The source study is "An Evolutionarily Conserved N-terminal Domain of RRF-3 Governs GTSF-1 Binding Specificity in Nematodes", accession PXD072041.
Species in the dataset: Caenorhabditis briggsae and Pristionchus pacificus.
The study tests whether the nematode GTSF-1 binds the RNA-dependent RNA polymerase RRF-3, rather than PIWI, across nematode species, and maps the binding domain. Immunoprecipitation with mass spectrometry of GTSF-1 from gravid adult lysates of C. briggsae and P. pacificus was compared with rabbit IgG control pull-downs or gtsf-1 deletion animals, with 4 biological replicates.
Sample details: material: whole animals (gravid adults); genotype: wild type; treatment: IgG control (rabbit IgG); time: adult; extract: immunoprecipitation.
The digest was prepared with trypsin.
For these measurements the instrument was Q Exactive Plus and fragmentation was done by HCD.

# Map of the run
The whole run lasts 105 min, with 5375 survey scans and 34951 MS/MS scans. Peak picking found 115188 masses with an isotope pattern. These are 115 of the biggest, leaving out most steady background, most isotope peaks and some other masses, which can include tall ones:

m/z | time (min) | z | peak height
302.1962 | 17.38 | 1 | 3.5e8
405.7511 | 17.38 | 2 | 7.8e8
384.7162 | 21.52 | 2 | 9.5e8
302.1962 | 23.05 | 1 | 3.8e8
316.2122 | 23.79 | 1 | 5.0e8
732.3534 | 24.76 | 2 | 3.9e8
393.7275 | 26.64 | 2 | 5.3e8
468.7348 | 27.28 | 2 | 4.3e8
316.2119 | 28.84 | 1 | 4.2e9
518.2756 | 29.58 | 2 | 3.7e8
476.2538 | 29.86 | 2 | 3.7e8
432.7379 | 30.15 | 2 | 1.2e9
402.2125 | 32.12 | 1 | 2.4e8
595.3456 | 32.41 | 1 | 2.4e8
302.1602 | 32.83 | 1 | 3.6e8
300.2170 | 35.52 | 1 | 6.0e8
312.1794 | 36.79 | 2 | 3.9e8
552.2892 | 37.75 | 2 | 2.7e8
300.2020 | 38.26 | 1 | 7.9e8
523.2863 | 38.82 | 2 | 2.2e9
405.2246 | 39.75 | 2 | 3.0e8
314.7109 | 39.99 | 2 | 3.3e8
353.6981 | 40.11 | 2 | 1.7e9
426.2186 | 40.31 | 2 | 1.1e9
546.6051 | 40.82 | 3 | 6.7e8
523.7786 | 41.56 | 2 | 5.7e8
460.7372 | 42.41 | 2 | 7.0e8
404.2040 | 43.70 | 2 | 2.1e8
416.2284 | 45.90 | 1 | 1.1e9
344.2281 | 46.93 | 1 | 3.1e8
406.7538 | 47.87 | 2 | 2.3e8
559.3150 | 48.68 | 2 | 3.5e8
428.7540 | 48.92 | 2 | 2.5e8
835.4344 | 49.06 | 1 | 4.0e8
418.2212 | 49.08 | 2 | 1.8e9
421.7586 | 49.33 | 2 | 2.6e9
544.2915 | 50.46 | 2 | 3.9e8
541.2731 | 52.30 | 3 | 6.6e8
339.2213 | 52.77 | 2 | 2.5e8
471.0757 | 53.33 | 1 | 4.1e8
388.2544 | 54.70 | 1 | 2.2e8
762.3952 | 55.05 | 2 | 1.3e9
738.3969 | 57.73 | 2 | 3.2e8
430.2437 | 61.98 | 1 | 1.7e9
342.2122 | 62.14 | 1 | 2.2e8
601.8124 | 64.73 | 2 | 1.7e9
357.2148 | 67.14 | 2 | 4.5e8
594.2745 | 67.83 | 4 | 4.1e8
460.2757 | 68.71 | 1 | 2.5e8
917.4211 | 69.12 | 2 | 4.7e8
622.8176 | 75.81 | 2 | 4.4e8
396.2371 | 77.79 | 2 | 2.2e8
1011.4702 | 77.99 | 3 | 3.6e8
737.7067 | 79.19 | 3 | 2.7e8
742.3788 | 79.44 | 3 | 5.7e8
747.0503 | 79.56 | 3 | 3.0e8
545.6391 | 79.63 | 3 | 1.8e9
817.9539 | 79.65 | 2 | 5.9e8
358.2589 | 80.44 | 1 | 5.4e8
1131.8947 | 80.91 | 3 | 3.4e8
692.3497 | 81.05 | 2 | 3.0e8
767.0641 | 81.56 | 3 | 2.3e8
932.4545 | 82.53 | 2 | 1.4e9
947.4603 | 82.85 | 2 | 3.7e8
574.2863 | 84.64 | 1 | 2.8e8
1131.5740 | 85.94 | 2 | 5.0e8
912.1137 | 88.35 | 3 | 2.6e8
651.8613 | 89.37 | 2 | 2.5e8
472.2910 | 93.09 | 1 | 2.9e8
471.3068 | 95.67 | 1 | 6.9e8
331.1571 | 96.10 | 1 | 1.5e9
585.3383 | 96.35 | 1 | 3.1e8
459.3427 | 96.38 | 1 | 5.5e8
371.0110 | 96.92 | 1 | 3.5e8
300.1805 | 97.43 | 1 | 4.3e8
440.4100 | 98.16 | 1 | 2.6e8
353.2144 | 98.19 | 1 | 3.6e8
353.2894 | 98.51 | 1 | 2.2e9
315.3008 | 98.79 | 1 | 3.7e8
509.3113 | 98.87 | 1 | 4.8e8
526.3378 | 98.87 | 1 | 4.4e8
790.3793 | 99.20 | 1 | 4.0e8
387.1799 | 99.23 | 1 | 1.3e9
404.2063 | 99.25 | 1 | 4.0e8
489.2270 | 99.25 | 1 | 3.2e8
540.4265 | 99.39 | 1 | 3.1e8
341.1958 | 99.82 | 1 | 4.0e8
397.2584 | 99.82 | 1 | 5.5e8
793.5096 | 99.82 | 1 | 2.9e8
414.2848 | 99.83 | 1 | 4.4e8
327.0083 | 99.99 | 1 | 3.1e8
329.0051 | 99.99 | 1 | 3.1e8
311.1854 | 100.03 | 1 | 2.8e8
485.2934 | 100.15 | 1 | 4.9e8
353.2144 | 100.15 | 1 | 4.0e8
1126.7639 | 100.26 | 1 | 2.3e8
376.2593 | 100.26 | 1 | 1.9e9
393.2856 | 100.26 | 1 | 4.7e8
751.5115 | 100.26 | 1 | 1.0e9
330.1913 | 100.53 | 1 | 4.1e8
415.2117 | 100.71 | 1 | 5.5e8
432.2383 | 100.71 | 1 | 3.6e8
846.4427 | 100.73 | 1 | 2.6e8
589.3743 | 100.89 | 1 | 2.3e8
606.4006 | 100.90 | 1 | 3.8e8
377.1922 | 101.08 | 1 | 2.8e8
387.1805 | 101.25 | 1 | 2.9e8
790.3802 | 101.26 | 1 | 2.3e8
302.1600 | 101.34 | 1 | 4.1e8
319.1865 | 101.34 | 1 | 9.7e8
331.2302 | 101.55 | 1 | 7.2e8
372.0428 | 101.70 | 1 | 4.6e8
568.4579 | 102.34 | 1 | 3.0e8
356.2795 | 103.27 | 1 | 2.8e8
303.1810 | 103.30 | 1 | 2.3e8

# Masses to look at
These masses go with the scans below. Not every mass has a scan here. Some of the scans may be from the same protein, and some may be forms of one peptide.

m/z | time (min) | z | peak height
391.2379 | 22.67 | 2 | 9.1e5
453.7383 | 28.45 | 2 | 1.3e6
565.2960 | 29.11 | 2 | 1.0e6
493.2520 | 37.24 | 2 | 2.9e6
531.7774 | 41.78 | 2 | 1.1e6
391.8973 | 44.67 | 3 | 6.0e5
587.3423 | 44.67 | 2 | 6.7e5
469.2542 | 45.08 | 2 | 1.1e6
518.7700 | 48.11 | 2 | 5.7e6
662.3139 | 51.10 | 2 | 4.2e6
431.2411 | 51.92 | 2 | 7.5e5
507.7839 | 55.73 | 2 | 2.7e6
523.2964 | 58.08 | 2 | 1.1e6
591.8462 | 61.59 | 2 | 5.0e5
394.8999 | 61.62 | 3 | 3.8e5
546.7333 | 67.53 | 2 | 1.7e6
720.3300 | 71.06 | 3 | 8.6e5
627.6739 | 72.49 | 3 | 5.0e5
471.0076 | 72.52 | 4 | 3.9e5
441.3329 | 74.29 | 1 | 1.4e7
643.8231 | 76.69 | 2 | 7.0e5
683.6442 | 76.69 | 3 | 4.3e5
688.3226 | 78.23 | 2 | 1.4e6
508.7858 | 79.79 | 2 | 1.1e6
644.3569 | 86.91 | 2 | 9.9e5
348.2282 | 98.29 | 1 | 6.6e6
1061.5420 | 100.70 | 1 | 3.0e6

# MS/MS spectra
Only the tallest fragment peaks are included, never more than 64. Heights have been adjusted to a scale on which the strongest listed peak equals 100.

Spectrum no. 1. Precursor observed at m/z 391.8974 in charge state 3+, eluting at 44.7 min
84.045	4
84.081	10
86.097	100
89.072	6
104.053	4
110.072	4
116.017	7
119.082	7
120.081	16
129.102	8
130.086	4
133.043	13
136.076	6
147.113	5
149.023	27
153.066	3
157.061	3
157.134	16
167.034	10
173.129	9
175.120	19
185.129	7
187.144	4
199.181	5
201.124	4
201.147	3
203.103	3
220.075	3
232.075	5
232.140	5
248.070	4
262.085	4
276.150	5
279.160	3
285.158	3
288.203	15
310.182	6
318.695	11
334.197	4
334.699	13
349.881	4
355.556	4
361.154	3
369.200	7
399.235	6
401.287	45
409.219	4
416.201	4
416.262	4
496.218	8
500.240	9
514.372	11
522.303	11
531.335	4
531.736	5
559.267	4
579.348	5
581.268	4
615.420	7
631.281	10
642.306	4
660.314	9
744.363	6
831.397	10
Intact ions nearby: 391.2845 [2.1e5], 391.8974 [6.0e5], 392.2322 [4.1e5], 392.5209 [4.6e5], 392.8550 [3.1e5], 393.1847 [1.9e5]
Shortlist:
  KAQAC(+57.02)TILLR (confidence 0.99)
Protein: T-complex protein 1 subunit eta (WBGene00273079, A0A2A6C5A1, Pristionchus pacificus)
Assigned peaks:
84.045	immonium Q-NH3
84.081	immonium K-NH3
86.097	immonium L/I
133.043	immonium C(cam)
175.120	y_1
201.147	y_3++
288.203	y_2
399.235	b_4
401.287	y_3
514.372	y_4
559.267	b_5
615.420	y_5
642.306	b_6-H2O
660.314	b_6
Probable second peptide in the scan: LAC(+57.02)SLMMHGR, 3+, precursor 392.52. Ions: b_2 185.129, y_2 232.140, y_3 369.200, y_4 500.240, y_5 631.281, y_6 744.363, y_7 831.397

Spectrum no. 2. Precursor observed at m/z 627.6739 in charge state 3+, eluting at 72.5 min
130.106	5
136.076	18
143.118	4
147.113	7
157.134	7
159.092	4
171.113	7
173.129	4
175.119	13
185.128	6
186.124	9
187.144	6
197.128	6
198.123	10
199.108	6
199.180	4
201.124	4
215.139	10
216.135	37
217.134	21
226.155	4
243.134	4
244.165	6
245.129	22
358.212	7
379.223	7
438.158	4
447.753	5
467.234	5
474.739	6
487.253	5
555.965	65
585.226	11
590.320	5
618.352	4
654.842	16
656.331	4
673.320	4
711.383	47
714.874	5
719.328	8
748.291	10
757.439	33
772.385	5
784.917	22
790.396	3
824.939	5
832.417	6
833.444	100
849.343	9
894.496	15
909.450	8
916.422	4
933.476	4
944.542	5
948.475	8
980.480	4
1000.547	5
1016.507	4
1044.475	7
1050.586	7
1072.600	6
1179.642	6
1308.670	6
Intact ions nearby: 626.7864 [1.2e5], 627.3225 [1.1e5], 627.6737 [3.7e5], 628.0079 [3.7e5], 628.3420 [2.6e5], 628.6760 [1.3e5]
Shortlist:
  SKPFIEEGVHPQMLIR (confidence 0.99)
Protein: T-complex protein 1 subunit eta (WBGene00273079, A0A2A6C5A1, Pristionchus pacificus)
Assigned peaks:
175.119	y_1
198.123	b_2-H2O
199.108	b_2-NH3
215.139	int(IE-CO)
216.135	b_2
217.134	int(PF-CO)
226.155	int(KP)
243.134	int(IE)
245.129	int(PF)
358.212	int(PFI)
379.223	y_6++
447.753	y_7++
487.253	int(PFIE)
555.965	y_14+++
590.320	y_10++
654.842	y_11++
673.320	int(PFIEEG)
711.383	y_12++
757.439	y_6
784.917	y_13++
833.444	y_14++
894.496	y_7
1050.586	y_9
1179.642	y_10
1308.670	y_11

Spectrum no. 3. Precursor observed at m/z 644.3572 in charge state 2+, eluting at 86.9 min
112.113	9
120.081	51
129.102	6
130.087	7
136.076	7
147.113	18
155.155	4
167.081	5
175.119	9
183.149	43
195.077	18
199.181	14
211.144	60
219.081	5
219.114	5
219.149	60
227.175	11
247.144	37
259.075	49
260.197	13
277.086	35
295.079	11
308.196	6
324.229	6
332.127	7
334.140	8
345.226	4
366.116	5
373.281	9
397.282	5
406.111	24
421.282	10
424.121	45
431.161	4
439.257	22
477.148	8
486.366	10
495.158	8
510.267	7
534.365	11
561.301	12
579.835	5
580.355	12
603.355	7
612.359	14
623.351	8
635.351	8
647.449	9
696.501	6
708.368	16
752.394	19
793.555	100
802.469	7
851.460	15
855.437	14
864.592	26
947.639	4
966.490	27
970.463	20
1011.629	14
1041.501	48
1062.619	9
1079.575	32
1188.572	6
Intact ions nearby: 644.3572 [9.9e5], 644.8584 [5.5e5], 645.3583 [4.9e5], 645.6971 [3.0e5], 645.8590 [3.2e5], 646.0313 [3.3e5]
Shortlist:
  (+42.01)-SM(+15.99)M(+15.99)APPIILLK (confidence 0.99)
Protein: T-complex protein 1 subunit eta (WBGene00273079, A0A2A6C5A1, Pristionchus pacificus)
Assigned peaks:
129.102	y_1-H2O
130.087	y_1-NH3
147.113	y_1
259.075	b_2-H2O
260.197	y_2
277.086	b_2
308.196	int(PPI)
324.229	int(PII)
366.116	int(M(+15.99)M(+15.99)A)
373.281	y_3
397.282	y_7++
406.111	b_3-H2O
421.282	int(PPII)
424.121	b_3
431.161	b_4-CH4SO
477.148	b_4-H2O
486.366	y_4
495.158	b_4
534.365	int(PPIIL)
579.835	y_10++
612.359	p-CH4SO++
635.351	p-H2O++
647.449	int(PPIILL)
696.501	y_6
793.555	y_7
864.592	y_8
1011.629	y_9

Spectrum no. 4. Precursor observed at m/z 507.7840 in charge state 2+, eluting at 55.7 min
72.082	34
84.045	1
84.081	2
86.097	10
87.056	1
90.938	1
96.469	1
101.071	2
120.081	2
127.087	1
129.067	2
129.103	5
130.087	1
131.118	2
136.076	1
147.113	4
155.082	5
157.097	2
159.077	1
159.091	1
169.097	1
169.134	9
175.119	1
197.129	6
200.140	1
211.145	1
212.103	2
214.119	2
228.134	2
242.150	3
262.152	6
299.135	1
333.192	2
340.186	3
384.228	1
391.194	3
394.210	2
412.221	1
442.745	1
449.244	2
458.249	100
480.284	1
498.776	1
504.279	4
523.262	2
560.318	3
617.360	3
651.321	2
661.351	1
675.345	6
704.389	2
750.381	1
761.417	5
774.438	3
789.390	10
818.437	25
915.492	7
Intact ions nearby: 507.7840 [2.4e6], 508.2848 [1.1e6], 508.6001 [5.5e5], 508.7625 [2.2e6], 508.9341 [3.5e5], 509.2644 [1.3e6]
Shortlist:
  VPGGSLLESR (confidence 0.99)
Protein: T-complex protein 1 subunit eta (WBGene00273079, A0A2A6C5A1, Pristionchus pacificus)
Assigned peaks:
72.082	immonium V
84.045	immonium E-H2O
86.097	immonium L/I
127.087	int(PG-CO)
155.082	int(PG)
169.134	a_2
175.119	y_1
197.129	b_2
212.103	int(PGG)
262.152	y_2
299.135	int(PGGS)
391.194	y_3
412.221	int(PGGSL)
449.244	y_9-H2O++
458.249	y_9++
498.776	p-H2O++
504.279	y_4
617.360	y_5
704.389	y_6
761.417	y_7
818.437	y_8
915.492	y_9

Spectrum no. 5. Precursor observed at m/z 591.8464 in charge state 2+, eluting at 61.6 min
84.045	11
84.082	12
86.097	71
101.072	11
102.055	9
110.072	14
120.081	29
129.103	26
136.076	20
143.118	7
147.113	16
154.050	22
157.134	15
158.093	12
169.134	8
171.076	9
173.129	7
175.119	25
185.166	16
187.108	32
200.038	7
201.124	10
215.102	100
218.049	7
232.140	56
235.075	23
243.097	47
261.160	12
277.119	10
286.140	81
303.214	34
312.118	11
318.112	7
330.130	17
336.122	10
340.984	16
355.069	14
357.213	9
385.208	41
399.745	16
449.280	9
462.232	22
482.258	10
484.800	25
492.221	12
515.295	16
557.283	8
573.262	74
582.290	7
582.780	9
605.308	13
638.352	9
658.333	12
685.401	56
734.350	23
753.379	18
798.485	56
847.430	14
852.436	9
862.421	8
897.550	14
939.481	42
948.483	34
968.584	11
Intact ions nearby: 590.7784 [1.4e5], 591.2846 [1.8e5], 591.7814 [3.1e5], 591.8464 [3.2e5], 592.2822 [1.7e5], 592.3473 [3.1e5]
Shortlist:
  DVAVIGLPDKR (confidence 0.99)
Protein: AMP-binding protein (WBGene00100837, A0A2A6CYC1, Pristionchus pacificus)
Assigned peaks:
84.082	immonium K-NH3
86.097	immonium L/I
158.093	y_1-NH3
175.119	y_1
187.108	a_2
215.102	b_2
286.140	b_3
303.214	y_2
357.213	a_4
385.208	b_4
399.745	y_7++
449.280	y_8++
484.800	y_9++
515.295	y_4
685.401	y_6
798.485	y_7
897.550	y_8
968.584	y_9
Probable second peptide in the scan: SM(+15.99)TIEIMEGR, 2+, precursor 591.78. Ions: y_2 232.140, b_2 235.075, b_3 336.122, y_4 492.221, y_5 605.308, y_6 734.350, y_7 847.430, y_8 948.483

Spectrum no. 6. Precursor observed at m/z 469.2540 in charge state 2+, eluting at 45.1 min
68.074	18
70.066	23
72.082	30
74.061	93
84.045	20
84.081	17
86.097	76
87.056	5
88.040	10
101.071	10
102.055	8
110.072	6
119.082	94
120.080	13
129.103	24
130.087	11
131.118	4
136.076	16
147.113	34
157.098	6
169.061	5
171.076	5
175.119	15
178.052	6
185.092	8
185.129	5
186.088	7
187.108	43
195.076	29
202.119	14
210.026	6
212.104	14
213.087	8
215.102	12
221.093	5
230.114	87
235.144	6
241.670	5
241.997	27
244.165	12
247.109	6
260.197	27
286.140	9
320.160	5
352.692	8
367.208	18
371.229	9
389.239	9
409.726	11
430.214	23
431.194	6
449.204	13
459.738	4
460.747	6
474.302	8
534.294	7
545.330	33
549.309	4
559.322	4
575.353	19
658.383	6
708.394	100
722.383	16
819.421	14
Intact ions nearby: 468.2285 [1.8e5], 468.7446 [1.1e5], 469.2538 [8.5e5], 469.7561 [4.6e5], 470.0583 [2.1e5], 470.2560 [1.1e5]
Shortlist:
  TQYGVEIK (confidence 0.99)
Protein: Prg-1 (WBGene00113193, A0A2A6BKT8, Pristionchus pacificus)
Assigned peaks:
72.082	immonium V
74.061	a_1
84.045	immonium E-H2O
84.081	immonium K-NH3
86.097	immonium L/I
101.071	immonium Q
102.055	immonium E
129.103	y_1-H2O
130.087	y_1-NH3
136.076	immonium Y
147.113	y_1
157.098	int(GV)
202.119	a_2
212.104	b_2-H2O
213.087	b_2-NH3
221.093	int(YG)
230.114	b_2
260.197	y_2
286.140	int(GVE)
320.160	int(YGV)
371.229	y_3-H2O
389.239	y_3
409.726	y_7-H2O++
449.204	int(YGVE)
545.330	y_5
708.394	y_6
819.421	y_7-NH3

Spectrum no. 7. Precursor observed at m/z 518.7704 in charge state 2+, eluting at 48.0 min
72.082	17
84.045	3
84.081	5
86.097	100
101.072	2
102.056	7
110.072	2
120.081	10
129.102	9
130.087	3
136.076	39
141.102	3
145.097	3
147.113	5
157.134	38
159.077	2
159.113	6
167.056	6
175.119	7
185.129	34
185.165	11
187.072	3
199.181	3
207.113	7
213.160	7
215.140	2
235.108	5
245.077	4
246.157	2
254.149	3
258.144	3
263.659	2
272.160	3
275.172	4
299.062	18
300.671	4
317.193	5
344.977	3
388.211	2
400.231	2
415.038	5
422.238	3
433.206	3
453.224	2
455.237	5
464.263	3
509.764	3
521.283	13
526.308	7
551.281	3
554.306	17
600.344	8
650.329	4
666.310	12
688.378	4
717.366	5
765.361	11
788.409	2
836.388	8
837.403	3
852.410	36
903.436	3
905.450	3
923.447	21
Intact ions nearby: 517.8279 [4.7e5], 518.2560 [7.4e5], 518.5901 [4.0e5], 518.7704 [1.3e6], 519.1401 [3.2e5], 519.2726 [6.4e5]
Shortlist:
  IASVDEFQK (confidence 0.99)
Protein: T-complex protein 1 subunit eta (WBGene00273079, A0A2A6C5A1, Pristionchus pacificus)
Assigned peaks:
72.082	immonium V
84.045	immonium E-H2O
84.081	immonium K-NH3
86.097	immonium L/I
101.072	immonium Q
102.056	immonium E
120.081	immonium F
129.102	y_1-H2O
130.087	y_1-NH3
147.113	y_1
157.134	a_2
159.077	int(AS)
185.129	b_2
245.077	int(DE)
254.149	b_3-H2O
258.144	y_2-NH3
272.160	b_3
275.172	y_2
422.238	y_3
453.224	y_8-H2O++
509.764	p-H2O++
551.281	y_4
666.310	y_5
852.410	y_7
923.447	y_8

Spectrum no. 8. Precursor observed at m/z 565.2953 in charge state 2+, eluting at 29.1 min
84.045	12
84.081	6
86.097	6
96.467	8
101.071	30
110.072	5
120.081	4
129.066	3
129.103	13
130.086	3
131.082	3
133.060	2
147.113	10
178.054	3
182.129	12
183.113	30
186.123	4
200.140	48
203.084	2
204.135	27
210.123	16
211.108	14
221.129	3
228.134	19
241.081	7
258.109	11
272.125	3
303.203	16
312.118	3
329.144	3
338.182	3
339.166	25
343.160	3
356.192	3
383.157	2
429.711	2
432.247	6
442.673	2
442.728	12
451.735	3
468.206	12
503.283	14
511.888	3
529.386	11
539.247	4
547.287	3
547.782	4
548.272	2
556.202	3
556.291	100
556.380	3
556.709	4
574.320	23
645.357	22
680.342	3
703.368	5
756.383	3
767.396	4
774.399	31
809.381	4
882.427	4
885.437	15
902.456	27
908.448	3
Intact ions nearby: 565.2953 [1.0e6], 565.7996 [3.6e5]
Shortlist:
  QVQEAAAEVGK (confidence 0.99)
Protein: Prg-1 (WBGene00113193, A0A2A6BKT8, Pristionchus pacificus)
Assigned peaks:
84.045	immonium E-H2O
84.081	immonium K-NH3
101.071	a_1
129.103	y_1-H2O
130.086	y_1-NH3
147.113	y_1
186.123	y_2-H2O
200.140	a_2
204.135	y_2
210.123	b_2-H2O
211.108	b_2-NH3
228.134	b_2
258.109	int(QE)
272.125	int(EAA)
303.203	y_3
329.144	int(QEA)
338.182	b_3-H2O
339.166	b_3-NH3
343.160	int(EAAA)
356.192	b_3
432.247	y_4
442.728	y_9-H2O++
451.735	y_9++
468.206	b_4-NH3
503.283	y_5
539.247	b_5-NH3
556.291	p-H2O++
574.320	y_6
645.357	y_7
680.342	b_7-H2O
756.383	y_8-H2O
774.399	y_8
809.381	b_8-H2O
885.437	y_9-NH3
902.456	y_9
908.448	b_9-H2O

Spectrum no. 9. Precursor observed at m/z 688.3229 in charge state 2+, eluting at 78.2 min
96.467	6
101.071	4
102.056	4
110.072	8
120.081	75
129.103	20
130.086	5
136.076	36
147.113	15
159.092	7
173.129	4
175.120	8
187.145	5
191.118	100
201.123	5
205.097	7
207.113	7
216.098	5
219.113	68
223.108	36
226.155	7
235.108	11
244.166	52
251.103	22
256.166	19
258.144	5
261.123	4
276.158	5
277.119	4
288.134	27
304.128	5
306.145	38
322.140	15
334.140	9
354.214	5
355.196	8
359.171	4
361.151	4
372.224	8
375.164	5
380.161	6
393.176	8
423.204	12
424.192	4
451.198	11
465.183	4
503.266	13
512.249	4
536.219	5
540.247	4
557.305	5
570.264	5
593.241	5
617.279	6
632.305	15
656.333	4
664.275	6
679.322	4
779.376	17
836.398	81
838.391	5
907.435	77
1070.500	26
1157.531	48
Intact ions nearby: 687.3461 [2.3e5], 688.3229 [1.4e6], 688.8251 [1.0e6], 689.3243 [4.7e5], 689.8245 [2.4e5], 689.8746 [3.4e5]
Shortlist:
  AFSYAGFEMQPK (confidence 0.99)
Protein: T-complex protein 1 subunit eta (WBGene00273079, A0A2A6C5A1, Pristionchus pacificus)
Assigned peaks:
101.071	immonium Q
102.056	immonium E
120.081	immonium F
129.103	y_1-H2O
130.086	y_1-NH3
136.076	immonium Y
147.113	y_1
191.118	a_2
205.097	int(GF)
207.113	int(FS-CO)
219.113	b_2
223.108	int(SY-CO)
226.155	y_2-H2O
235.108	int(FS)
244.166	y_2
251.103	int(SY)
277.119	int(FE)
288.134	b_3-H2O
304.128	int(SYA-H2O)
306.145	b_3
322.140	int(SYA)
334.140	int(GFE)
354.214	y_3-H2O
355.196	y_3-NH3
372.224	y_3
451.198	b_4-H2O
465.183	int(GFEM)
503.266	y_4
512.249	a_5
536.219	int(FEMQ)
540.247	b_5
570.264	y_10-H2O++
632.305	y_5
679.322	p-H2O++
779.376	y_6
836.398	y_7
907.435	y_8
1070.500	y_9
1157.531	y_10

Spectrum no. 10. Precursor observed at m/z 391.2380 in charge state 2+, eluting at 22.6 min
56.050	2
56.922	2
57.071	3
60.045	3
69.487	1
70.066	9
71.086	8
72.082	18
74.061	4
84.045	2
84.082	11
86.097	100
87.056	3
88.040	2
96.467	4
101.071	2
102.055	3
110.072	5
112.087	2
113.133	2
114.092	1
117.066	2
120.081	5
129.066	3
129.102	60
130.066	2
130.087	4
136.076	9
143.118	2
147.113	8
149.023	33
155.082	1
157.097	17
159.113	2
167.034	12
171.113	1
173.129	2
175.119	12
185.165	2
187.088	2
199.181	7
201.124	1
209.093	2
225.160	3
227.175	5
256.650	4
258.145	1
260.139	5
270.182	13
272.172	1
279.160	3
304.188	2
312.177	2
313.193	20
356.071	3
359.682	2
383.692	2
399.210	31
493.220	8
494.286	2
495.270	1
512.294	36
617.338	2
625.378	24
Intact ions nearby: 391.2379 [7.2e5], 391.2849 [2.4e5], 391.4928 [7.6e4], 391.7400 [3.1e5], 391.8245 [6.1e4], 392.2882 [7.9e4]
Shortlist:
  GVILSHR (confidence 0.95)
Protein: AMP-binding protein (WBGene00100837, A0A2A6CYC1, Pristionchus pacificus)
Assigned peaks:
60.045	immonium S
72.082	immonium V
86.097	immonium L/I
110.072	immonium H
112.087	immonium R-NH3
129.102	a_2
157.097	b_2
173.129	int(LS-CO)
175.119	y_1
199.181	int(IL-CO)
201.124	int(LS)
227.175	int(IL)
256.650	y_4++
270.182	b_3
304.188	y_5-H2O++
312.177	y_2
313.193	y_5++
399.210	y_3
494.286	y_4-H2O
495.270	y_4-NH3
512.294	y_4
625.378	y_5

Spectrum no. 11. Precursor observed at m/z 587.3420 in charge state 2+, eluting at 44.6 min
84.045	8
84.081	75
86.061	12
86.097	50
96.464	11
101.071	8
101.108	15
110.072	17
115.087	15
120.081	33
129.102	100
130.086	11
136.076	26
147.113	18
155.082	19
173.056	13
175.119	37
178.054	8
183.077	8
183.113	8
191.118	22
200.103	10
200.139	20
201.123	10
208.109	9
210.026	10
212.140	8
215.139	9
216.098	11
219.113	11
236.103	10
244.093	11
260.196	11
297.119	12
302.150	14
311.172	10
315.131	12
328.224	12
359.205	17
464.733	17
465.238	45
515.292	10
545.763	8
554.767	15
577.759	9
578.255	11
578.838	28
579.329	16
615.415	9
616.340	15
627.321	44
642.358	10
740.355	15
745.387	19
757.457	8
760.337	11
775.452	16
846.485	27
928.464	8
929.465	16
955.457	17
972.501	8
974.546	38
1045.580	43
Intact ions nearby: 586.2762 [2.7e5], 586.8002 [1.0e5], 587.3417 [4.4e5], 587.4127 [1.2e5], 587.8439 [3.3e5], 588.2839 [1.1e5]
Shortlist:
  KAQAC(+57.02)TILLR (confidence 0.99)
Protein: T-complex protein 1 subunit eta (WBGene00273079, A0A2A6C5A1, Pristionchus pacificus)
Assigned peaks:
84.045	immonium Q-NH3
84.081	immonium K-NH3
86.097	immonium L/I
101.071	immonium Q
101.108	a_1
175.119	y_1
183.113	b_2-NH3
200.139	b_2
311.172	b_3-NH3
328.224	int(TIL)
615.415	y_5
775.452	y_6
846.485	y_7
974.546	y_8
1045.580	y_9

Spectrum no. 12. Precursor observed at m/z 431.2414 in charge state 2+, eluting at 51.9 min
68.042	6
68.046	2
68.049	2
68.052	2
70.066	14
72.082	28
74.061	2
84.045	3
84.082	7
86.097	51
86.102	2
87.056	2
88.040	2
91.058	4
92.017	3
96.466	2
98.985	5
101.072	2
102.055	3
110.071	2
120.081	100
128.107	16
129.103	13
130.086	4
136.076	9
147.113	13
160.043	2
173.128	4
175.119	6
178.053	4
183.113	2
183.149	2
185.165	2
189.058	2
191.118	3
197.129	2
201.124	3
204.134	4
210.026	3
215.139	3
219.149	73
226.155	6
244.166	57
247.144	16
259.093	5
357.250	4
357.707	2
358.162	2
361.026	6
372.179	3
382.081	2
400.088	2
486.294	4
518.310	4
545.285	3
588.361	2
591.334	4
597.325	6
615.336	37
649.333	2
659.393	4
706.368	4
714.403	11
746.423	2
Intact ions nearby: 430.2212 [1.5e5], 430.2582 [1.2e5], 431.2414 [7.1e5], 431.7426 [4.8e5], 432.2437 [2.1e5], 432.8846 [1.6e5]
Shortlist:
  FVEEIPK (confidence 0.99)
Protein: AMP-binding protein (WBGene00100837, A0A2A6CYC1, Pristionchus pacificus)
Assigned peaks:
70.066	immonium P
72.082	immonium V
84.045	immonium E-H2O
84.082	immonium K-NH3
86.097	immonium L/I
102.055	immonium E
120.081	immonium F
129.103	y_1-H2O
130.086	y_1-NH3
147.113	y_1
219.149	a_2
226.155	y_2-H2O
244.166	y_2
247.144	b_2
259.093	int(EE)
357.250	y_3
357.707	y_6++
358.162	int(VEE)
372.179	int(EEI)
486.294	y_4
597.325	y_5-H2O
615.336	y_5
714.403	y_6

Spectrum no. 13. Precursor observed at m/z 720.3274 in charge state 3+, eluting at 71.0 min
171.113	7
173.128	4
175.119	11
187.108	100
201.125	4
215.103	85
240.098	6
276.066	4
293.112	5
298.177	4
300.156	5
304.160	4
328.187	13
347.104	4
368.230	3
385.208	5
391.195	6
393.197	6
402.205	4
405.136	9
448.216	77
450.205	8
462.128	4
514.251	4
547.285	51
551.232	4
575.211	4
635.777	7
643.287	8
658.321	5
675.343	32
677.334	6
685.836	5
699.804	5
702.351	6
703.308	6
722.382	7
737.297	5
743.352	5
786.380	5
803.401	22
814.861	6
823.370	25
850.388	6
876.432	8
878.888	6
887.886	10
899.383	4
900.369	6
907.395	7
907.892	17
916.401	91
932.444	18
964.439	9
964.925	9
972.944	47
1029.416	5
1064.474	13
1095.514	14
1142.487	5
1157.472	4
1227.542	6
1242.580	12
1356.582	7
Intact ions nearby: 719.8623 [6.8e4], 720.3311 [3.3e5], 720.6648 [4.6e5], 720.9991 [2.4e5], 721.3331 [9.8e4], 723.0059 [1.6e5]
Shortlist:
  DVLGEC(+57.02)DKFYEQQVGSER (confidence 0.99)
Protein: T-complex protein 1 subunit eta (WBGene00273079, A0A2A6C5A1, Pristionchus pacificus)
Assigned peaks:
171.113	int(LG)
175.119	y_1
187.108	a_2
215.103	b_2
276.066	int(C(+57.02)D)
293.112	int(YE)
300.156	int(LGE)
304.160	y_2
328.187	b_3
347.104	int(GEC(+57.02))
385.208	b_4
391.195	y_3
393.197	y_7-H2O++
402.205	y_7++
448.216	y_4
450.205	b_8-H2O++
462.128	int(GEC(+57.02)D)
514.251	b_5
547.285	y_5
551.232	int(C(+57.02)DKF)
658.321	y_6-NH3
675.343	y_6
685.836	y_11++
743.352	y_12++
786.380	y_7-NH3
803.401	y_7
814.861	y_13-NH3++
823.370	y_13++
878.888	y_14-H2O++
887.886	y_14++
907.395	y_15-H2O++
907.892	y_15-NH3++
916.401	y_15++
932.444	y_8
964.439	y_16-NH3++
972.944	y_16++
1064.474	b_9
1095.514	y_9
1227.542	b_10
1242.580	y_10
1356.582	b_11

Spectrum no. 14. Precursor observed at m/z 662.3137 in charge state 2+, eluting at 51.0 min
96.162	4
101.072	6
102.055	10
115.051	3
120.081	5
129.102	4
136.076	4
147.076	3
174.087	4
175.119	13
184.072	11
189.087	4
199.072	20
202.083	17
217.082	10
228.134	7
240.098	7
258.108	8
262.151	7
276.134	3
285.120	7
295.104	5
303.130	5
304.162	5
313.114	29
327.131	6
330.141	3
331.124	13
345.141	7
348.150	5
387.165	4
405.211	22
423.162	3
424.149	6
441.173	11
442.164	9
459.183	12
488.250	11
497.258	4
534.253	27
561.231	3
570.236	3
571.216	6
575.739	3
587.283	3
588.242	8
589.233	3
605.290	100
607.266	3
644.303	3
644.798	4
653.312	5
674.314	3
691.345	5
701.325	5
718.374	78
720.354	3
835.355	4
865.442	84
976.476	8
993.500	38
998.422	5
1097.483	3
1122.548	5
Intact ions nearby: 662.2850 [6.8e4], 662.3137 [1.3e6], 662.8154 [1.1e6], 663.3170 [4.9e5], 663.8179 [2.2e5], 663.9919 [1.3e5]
Shortlist:
  GGSEQFIAETER (confidence 0.99)
Protein: T-complex protein 1 subunit eta (WBGene00273079, A0A2A6C5A1, Pristionchus pacificus)
Assigned peaks:
101.072	immonium Q
102.055	immonium E
115.051	b_2
120.081	immonium F
174.087	a_3
175.119	y_1
184.072	b_3-H2O
189.087	int(SE-CO)
199.072	int(SE-H2O)
202.083	b_3
217.082	int(SE)
240.098	int(EQ-H2O)
258.108	int(EQ)
276.134	int(QF)
303.130	a_4
304.162	y_2
313.114	b_4-H2O
327.131	int(SEQ-H2O)
331.124	b_4
345.141	int(SEQ)
405.211	y_3
441.173	b_5-H2O
459.183	b_5
488.250	y_8-H2O++
497.258	y_8++
534.253	y_4
587.283	y_5-H2O
588.242	b_6-H2O
605.290	y_5
653.312	p-H2O++
701.325	b_7-H2O
718.374	y_6
865.442	y_7
976.476	y_8-NH3
993.500	y_8
1122.548	y_9

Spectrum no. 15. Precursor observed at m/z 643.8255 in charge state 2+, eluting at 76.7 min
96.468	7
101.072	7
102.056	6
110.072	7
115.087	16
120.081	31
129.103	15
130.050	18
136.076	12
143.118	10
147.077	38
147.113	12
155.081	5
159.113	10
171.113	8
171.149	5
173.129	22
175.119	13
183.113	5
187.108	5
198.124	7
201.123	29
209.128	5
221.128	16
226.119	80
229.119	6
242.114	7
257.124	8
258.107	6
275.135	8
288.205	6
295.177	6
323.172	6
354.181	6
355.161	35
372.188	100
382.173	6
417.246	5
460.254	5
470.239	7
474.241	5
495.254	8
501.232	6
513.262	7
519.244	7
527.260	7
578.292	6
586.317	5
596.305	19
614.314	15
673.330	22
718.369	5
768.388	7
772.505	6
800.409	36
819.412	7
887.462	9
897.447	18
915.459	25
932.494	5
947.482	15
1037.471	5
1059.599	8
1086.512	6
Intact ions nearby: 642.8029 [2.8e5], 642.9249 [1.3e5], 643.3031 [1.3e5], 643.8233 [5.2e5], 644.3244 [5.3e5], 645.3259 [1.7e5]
Shortlist:
  TPSGGTLPGFPQQ (confidence 0.99)
Protein: T-complex protein 1 subunit eta (WBGene00273079, A0A2A6C5A1, Pristionchus pacificus)
Assigned peaks:
101.072	immonium Q
120.081	immonium F
130.050	y_1-NH3
147.077	y_1
155.081	int(PG)
171.113	a_2
198.124	int(PQ-CO)
226.119	int(PQ)
242.114	int(PSG)
257.124	y_2-H2O
258.107	y_2-NH3
275.135	y_2
355.161	y_3-NH3
372.188	y_3
382.173	b_5-H2O
501.232	b_6
527.260	int(PGFPQ)
586.317	a_7
596.305	b_7-H2O
614.314	b_7
673.330	y_6
768.388	b_9
887.462	y_8
897.447	b_10-H2O
915.459	b_10

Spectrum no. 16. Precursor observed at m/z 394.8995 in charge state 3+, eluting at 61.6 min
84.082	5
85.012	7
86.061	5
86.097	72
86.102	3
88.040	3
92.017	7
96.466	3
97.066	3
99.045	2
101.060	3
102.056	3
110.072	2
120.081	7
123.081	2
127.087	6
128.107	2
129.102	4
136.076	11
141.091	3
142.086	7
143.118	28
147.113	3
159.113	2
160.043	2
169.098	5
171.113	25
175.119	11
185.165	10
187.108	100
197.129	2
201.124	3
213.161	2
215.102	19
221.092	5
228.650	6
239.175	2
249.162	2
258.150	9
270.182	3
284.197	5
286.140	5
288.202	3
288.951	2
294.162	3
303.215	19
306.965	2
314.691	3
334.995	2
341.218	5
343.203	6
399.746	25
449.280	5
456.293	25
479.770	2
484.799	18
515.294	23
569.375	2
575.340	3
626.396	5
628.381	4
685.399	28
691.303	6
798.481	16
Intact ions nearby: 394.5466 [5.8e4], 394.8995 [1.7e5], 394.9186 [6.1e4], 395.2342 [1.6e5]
Same neutral mass as scan 5, in a different charge state and at about the same time. Recurring here: that scan's y_1, y_2, y_4, y_6, y_7, y_7++, y_8++ and y_9++.
Shortlist:
  DVAVIGLPDKR (confidence 0.99)
Protein: AMP-binding protein (WBGene00100837, A0A2A6CYC1, Pristionchus pacificus)
Assigned peaks:
84.082	immonium K-NH3
86.097	immonium L/I
88.040	a_1
143.118	int(VA-CO)
171.113	int(VA)
175.119	y_1
185.165	int(VI-CO)
187.108	a_2
213.161	int(VI)
215.102	b_2
258.150	y_4++
270.182	int(VAV)
284.197	int(AVI)
286.140	b_3
303.215	y_2
314.691	y_5++
341.218	int(AVIG)
343.203	y_6++
399.746	y_7++
449.280	y_8++
484.799	y_9++
515.294	y_4
628.381	y_5
685.399	y_6
798.481	y_7

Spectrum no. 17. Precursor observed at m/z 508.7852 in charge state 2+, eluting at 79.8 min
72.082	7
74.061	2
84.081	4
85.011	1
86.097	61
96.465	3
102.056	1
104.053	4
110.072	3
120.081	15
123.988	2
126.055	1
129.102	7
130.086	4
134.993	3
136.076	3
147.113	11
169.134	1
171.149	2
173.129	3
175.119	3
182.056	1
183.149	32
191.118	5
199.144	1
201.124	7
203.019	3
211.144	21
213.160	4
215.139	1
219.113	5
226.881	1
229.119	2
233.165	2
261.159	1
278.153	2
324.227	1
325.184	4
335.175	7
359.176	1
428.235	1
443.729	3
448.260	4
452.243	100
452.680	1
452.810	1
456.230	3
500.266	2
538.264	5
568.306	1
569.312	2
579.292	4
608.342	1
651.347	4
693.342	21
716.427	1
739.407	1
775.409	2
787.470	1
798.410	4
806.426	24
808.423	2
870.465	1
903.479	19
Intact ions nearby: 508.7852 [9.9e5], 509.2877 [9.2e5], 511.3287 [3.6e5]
Shortlist:
  LPLNMIGMK (confidence 0.99)
Protein: T-complex protein 1 subunit eta (WBGene00273079, A0A2A6C5A1, Pristionchus pacificus)
Assigned peaks:
84.081	immonium K-NH3
86.097	immonium L/I
104.053	immonium M
129.102	y_1-H2O
130.086	y_1-NH3
147.113	y_1
183.149	a_2
211.144	b_2
278.153	y_2
324.227	b_3
335.175	y_3
359.176	int(LNM)
443.729	y_8-NH3++
448.260	y_4
452.243	y_8++
456.230	int(PLNM)
569.312	b_5
693.342	y_6
806.426	y_7
870.465	b_8
903.479	y_8

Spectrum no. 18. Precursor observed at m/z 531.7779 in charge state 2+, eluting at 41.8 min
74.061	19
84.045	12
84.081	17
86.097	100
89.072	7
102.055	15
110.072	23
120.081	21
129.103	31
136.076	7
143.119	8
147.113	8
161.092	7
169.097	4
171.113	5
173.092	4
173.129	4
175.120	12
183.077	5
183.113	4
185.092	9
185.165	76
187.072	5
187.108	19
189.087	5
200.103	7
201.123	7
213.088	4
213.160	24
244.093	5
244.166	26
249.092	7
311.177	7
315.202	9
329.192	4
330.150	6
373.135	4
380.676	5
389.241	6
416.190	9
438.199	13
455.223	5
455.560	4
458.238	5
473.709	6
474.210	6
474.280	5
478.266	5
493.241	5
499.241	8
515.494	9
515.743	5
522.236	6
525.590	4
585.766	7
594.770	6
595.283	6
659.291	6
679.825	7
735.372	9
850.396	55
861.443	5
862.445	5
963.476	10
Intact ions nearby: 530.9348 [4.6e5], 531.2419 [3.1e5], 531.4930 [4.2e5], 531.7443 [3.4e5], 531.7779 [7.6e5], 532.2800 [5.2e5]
Shortlist:
  VLDQEYAPK (confidence 0.98)
Protein: Prg-1 (WBGene00113193, A0A2A6BKT8, Pristionchus pacificus)
Assigned peaks:
84.045	immonium E-H2O
84.081	immonium K-NH3
86.097	immonium L/I
102.055	immonium E
129.103	y_1-H2O
136.076	immonium Y
147.113	y_1
169.097	int(AP)
185.165	a_2
213.160	b_2
244.093	int(DQ)
244.166	y_2
315.202	y_3
373.135	int(DQE)
478.266	y_4
735.372	y_6
850.396	y_7
963.476	y_8

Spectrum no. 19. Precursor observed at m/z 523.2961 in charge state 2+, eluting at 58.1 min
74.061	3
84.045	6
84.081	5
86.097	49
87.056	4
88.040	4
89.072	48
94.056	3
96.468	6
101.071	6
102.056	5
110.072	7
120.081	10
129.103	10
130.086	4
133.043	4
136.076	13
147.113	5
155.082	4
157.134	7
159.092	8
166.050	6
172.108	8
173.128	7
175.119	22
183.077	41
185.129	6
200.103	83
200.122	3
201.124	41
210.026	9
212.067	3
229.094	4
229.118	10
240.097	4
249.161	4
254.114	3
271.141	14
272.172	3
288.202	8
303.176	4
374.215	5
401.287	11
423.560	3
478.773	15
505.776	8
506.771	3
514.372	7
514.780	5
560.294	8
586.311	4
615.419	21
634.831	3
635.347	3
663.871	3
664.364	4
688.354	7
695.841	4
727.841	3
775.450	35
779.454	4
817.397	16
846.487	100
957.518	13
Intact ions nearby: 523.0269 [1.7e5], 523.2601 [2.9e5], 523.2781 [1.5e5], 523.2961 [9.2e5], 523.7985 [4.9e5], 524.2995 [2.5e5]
Compared with scan 11, this peptide measures about 128.09 Da lighter. Recurring here: that scan's y_1, y_5, y_6 and y_7.
Shortlist:
  AQAC(+57.02)TILLR (confidence 0.99)
Protein: T-complex protein 1 subunit eta (WBGene00273079, A0A2A6C5A1, Pristionchus pacificus)
Assigned peaks:
74.061	immonium T
84.045	immonium Q-NH3
86.097	immonium L/I
101.071	immonium Q
133.043	immonium C(cam)
172.108	a_2
175.119	y_1
183.077	b_2-NH3
200.103	b_2
254.114	b_3-NH3
271.141	b_3
288.202	y_2
401.287	y_3
478.773	y_8-H2O++
514.372	y_4
514.780	p-NH3++
615.419	y_5
775.450	y_6
846.487	y_7
957.518	y_8-NH3

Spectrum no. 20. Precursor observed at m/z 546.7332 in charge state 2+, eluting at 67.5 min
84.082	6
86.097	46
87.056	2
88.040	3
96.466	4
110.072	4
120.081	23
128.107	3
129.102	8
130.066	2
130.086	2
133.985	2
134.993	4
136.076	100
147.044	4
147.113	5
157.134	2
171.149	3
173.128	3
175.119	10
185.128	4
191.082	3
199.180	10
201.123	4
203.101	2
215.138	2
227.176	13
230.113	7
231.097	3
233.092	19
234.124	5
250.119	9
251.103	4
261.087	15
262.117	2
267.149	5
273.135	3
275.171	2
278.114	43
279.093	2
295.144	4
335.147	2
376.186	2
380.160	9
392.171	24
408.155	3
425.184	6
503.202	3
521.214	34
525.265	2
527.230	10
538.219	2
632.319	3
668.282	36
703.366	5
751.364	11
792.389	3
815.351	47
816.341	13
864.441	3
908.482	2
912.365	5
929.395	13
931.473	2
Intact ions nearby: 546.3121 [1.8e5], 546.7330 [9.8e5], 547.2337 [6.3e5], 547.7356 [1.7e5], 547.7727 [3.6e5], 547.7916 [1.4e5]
Shortlist:
  YNFFEGC(+57.02)R (confidence 0.99)
Protein: T-complex protein 1 subunit eta (WBGene00273079, A0A2A6C5A1, Pristionchus pacificus)
Assigned peaks:
87.056	immonium N
120.081	immonium F
136.076	immonium Y
175.119	y_1
234.124	int(NF-CO)
250.119	a_2
261.087	b_2-NH3
262.117	int(NF)
267.149	int(FF-CO)
278.114	b_2
295.144	int(FF)
335.147	y_2
392.171	y_3
408.155	b_3-NH3
425.184	b_3
503.202	y_4-H2O
521.214	y_4
538.219	p-NH3++
668.282	y_5
815.351	y_6
912.365	y_7-NH3
929.395	y_7

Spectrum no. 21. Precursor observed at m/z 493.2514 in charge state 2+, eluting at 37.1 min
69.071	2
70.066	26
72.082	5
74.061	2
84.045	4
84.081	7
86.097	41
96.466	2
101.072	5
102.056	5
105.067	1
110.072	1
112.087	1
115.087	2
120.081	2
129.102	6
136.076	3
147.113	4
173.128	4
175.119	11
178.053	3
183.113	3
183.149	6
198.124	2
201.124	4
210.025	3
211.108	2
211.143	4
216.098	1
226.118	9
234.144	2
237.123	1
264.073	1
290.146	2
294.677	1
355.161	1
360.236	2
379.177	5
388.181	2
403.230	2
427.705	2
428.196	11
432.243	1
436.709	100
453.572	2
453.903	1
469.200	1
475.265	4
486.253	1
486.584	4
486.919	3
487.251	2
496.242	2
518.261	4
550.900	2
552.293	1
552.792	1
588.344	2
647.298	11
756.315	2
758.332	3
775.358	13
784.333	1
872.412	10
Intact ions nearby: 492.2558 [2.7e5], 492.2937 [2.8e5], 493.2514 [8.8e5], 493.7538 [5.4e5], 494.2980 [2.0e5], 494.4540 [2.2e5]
Shortlist:
  IPQEDLDR (confidence 0.99)
Protein: T-complex protein 1 subunit eta (WBGene00273079, A0A2A6C5A1, Pristionchus pacificus)
Assigned peaks:
70.066	immonium P
84.045	immonium E-H2O
86.097	immonium L/I
101.072	immonium Q
102.056	immonium E
112.087	immonium R-NH3
175.119	y_1
183.149	a_2
198.124	int(PQ-CO)
211.143	b_2
226.118	int(PQ)
290.146	y_2
355.161	int(PQE)
379.177	y_6-H2O++
388.181	y_6++
403.230	y_3
427.705	y_7-H2O++
428.196	y_7-NH3++
436.709	y_7++
518.261	y_4
647.298	y_5
758.332	y_6-NH3
775.358	y_6
872.412	y_7

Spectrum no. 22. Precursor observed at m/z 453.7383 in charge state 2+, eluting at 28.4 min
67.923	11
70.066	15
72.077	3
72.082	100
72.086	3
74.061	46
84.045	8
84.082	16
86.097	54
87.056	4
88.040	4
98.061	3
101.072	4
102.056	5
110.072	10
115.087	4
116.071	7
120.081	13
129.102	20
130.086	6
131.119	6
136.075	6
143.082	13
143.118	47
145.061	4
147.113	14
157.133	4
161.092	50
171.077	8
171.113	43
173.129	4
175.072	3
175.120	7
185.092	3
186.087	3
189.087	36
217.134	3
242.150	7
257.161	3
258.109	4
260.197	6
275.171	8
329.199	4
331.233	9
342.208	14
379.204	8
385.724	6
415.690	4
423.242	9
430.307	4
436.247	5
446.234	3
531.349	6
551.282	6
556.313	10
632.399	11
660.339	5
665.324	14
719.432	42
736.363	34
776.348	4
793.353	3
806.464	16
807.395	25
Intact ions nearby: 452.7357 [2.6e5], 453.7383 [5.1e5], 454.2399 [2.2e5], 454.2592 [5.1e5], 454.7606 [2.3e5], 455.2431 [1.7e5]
Shortlist:
  VAANFEQK (confidence 0.99)
Protein: AMP-binding protein (WBGene00100837, A0A2A6CYC1, Pristionchus pacificus)
Assigned peaks:
72.082	immonium V
84.045	immonium E-H2O
84.082	immonium K-NH3
87.056	immonium N
101.072	immonium Q
102.056	immonium E
120.081	immonium F
129.102	y_1-H2O
130.086	y_1-NH3
143.118	a_2
147.113	y_1
171.113	b_2
242.150	b_3
257.161	y_2-H2O
275.171	y_2
551.282	y_4
665.324	y_5
736.363	y_6
807.395	y_7

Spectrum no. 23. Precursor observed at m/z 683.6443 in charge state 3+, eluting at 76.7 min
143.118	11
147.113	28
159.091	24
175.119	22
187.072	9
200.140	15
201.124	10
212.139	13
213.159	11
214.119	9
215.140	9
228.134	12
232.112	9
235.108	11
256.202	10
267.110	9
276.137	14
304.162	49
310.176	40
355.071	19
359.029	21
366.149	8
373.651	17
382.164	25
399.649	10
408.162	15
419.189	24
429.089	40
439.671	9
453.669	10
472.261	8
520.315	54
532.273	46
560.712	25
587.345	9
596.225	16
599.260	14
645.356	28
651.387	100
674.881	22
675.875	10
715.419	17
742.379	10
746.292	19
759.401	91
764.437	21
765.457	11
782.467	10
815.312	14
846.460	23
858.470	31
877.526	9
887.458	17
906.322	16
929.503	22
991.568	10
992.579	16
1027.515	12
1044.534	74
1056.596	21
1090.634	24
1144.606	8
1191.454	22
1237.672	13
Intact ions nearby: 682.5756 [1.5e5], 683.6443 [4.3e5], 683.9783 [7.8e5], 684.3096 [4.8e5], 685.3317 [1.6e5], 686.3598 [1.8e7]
Shortlist:
  EHFANM(+15.99)C(+57.02)VDAVNILDER (confidence 0.98)
Protein: T-complex protein 1 subunit eta (WBGene00273079, A0A2A6C5A1, Pristionchus pacificus)
Assigned peaks:
175.119	y_1
187.072	int(DA)
200.140	int(NI-CO)
214.119	int(VN)
228.134	int(NI)
267.110	b_2
304.162	y_2
373.651	b_6++
419.189	y_3
453.669	b_7++
532.273	y_4
560.712	b_9++
596.225	b_10++
599.260	b_5
645.356	y_5
742.379	y_6-NH3
746.292	b_6
759.401	y_6
858.470	y_7
906.322	b_7
929.503	y_8
1027.515	y_9-NH3
1044.534	y_9
1191.454	b_10

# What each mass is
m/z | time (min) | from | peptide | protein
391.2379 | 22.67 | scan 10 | GVILSHR | AMP-binding protein (A0A2A6CYC1)
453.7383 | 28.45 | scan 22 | VAANFEQK | AMP-binding protein (A0A2A6CYC1)
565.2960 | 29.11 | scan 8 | QVQEAAAEVGK | Prg-1 (A0A2A6BKT8)
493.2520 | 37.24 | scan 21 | IPQEDLDR | T-complex protein 1 subunit eta (A0A2A6C5A1)
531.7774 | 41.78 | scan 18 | VLDQEYAPK | Prg-1 (A0A2A6BKT8)
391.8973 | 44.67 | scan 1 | KAQAC(+57.02)TILLR | T-complex protein 1 subunit eta (A0A2A6C5A1)
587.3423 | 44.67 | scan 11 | KAQAC(+57.02)TILLR | T-complex protein 1 subunit eta (A0A2A6C5A1)
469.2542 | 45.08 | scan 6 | TQYGVEIK | Prg-1 (A0A2A6BKT8)
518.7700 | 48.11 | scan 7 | IASVDEFQK | T-complex protein 1 subunit eta (A0A2A6C5A1)
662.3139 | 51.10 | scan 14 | GGSEQFIAETER | T-complex protein 1 subunit eta (A0A2A6C5A1)
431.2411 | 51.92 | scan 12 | FVEEIPK | AMP-binding protein (A0A2A6CYC1)
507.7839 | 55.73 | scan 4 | VPGGSLLESR | T-complex protein 1 subunit eta (A0A2A6C5A1)
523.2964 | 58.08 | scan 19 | AQAC(+57.02)TILLR | T-complex protein 1 subunit eta (A0A2A6C5A1)
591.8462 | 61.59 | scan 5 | DVAVIGLPDKR | AMP-binding protein (A0A2A6CYC1)
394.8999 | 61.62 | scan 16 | DVAVIGLPDKR | AMP-binding protein (A0A2A6CYC1)
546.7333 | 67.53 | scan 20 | YNFFEGC(+57.02)R | T-complex protein 1 subunit eta (A0A2A6C5A1)
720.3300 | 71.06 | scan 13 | DVLGEC(+57.02)DKFYEQQVGSER | T-complex protein 1 subunit eta (A0A2A6C5A1)
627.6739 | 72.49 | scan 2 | SKPFIEEGVHPQMLIR | T-complex protein 1 subunit eta (A0A2A6C5A1)
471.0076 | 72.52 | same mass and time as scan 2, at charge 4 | SKPFIEEGVHPQMLIR | T-complex protein 1 subunit eta (A0A2A6C5A1)
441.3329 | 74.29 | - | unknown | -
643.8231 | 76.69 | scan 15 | TPSGGTLPGFPQQ | T-complex protein 1 subunit eta (A0A2A6C5A1)
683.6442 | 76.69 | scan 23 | EHFANM(+15.99)C(+57.02)VDAVNILDER | T-complex protein 1 subunit eta (A0A2A6C5A1)
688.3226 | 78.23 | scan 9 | AFSYAGFEMQPK | T-complex protein 1 subunit eta (A0A2A6C5A1)
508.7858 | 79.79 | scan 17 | LPLNMIGMK | T-complex protein 1 subunit eta (A0A2A6C5A1)
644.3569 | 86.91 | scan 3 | (+42.01)-SM(+15.99)M(+15.99)APPIILLK | T-complex protein 1 subunit eta (A0A2A6C5A1)
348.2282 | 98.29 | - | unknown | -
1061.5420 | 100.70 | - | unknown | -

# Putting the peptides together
- Scans 1, 2, 3, 4, 7, 9, 11, 13, 14, 15, 17, 19, 20, 21 and 23: 14 peptides of T-complex protein 1 subunit eta (WBGene00273079, A0A2A6C5A1, Pristionchus pacificus). These scans cover residues 2-12, 110-125, 173-198, 200-209, 219-230, 257-265, 314-321, 340-387 and 525-537 of its 537 residues.
- Scans 5, 10, 12, 16 and 22: 4 peptides of AMP-binding protein (WBGene00100837, A0A2A6CYC1, Pristionchus pacificus). These scans cover residues 1258-1264, 1427-1434, 1528-1538 and 1579-1585 of its 1778 residues.
- Scans 6, 8 and 18: 3 peptides of Prg-1 (WBGene00113193, A0A2A6BKT8, Pristionchus pacificus). These scans cover residues 325-332 and 709-728 of its 1052 residues.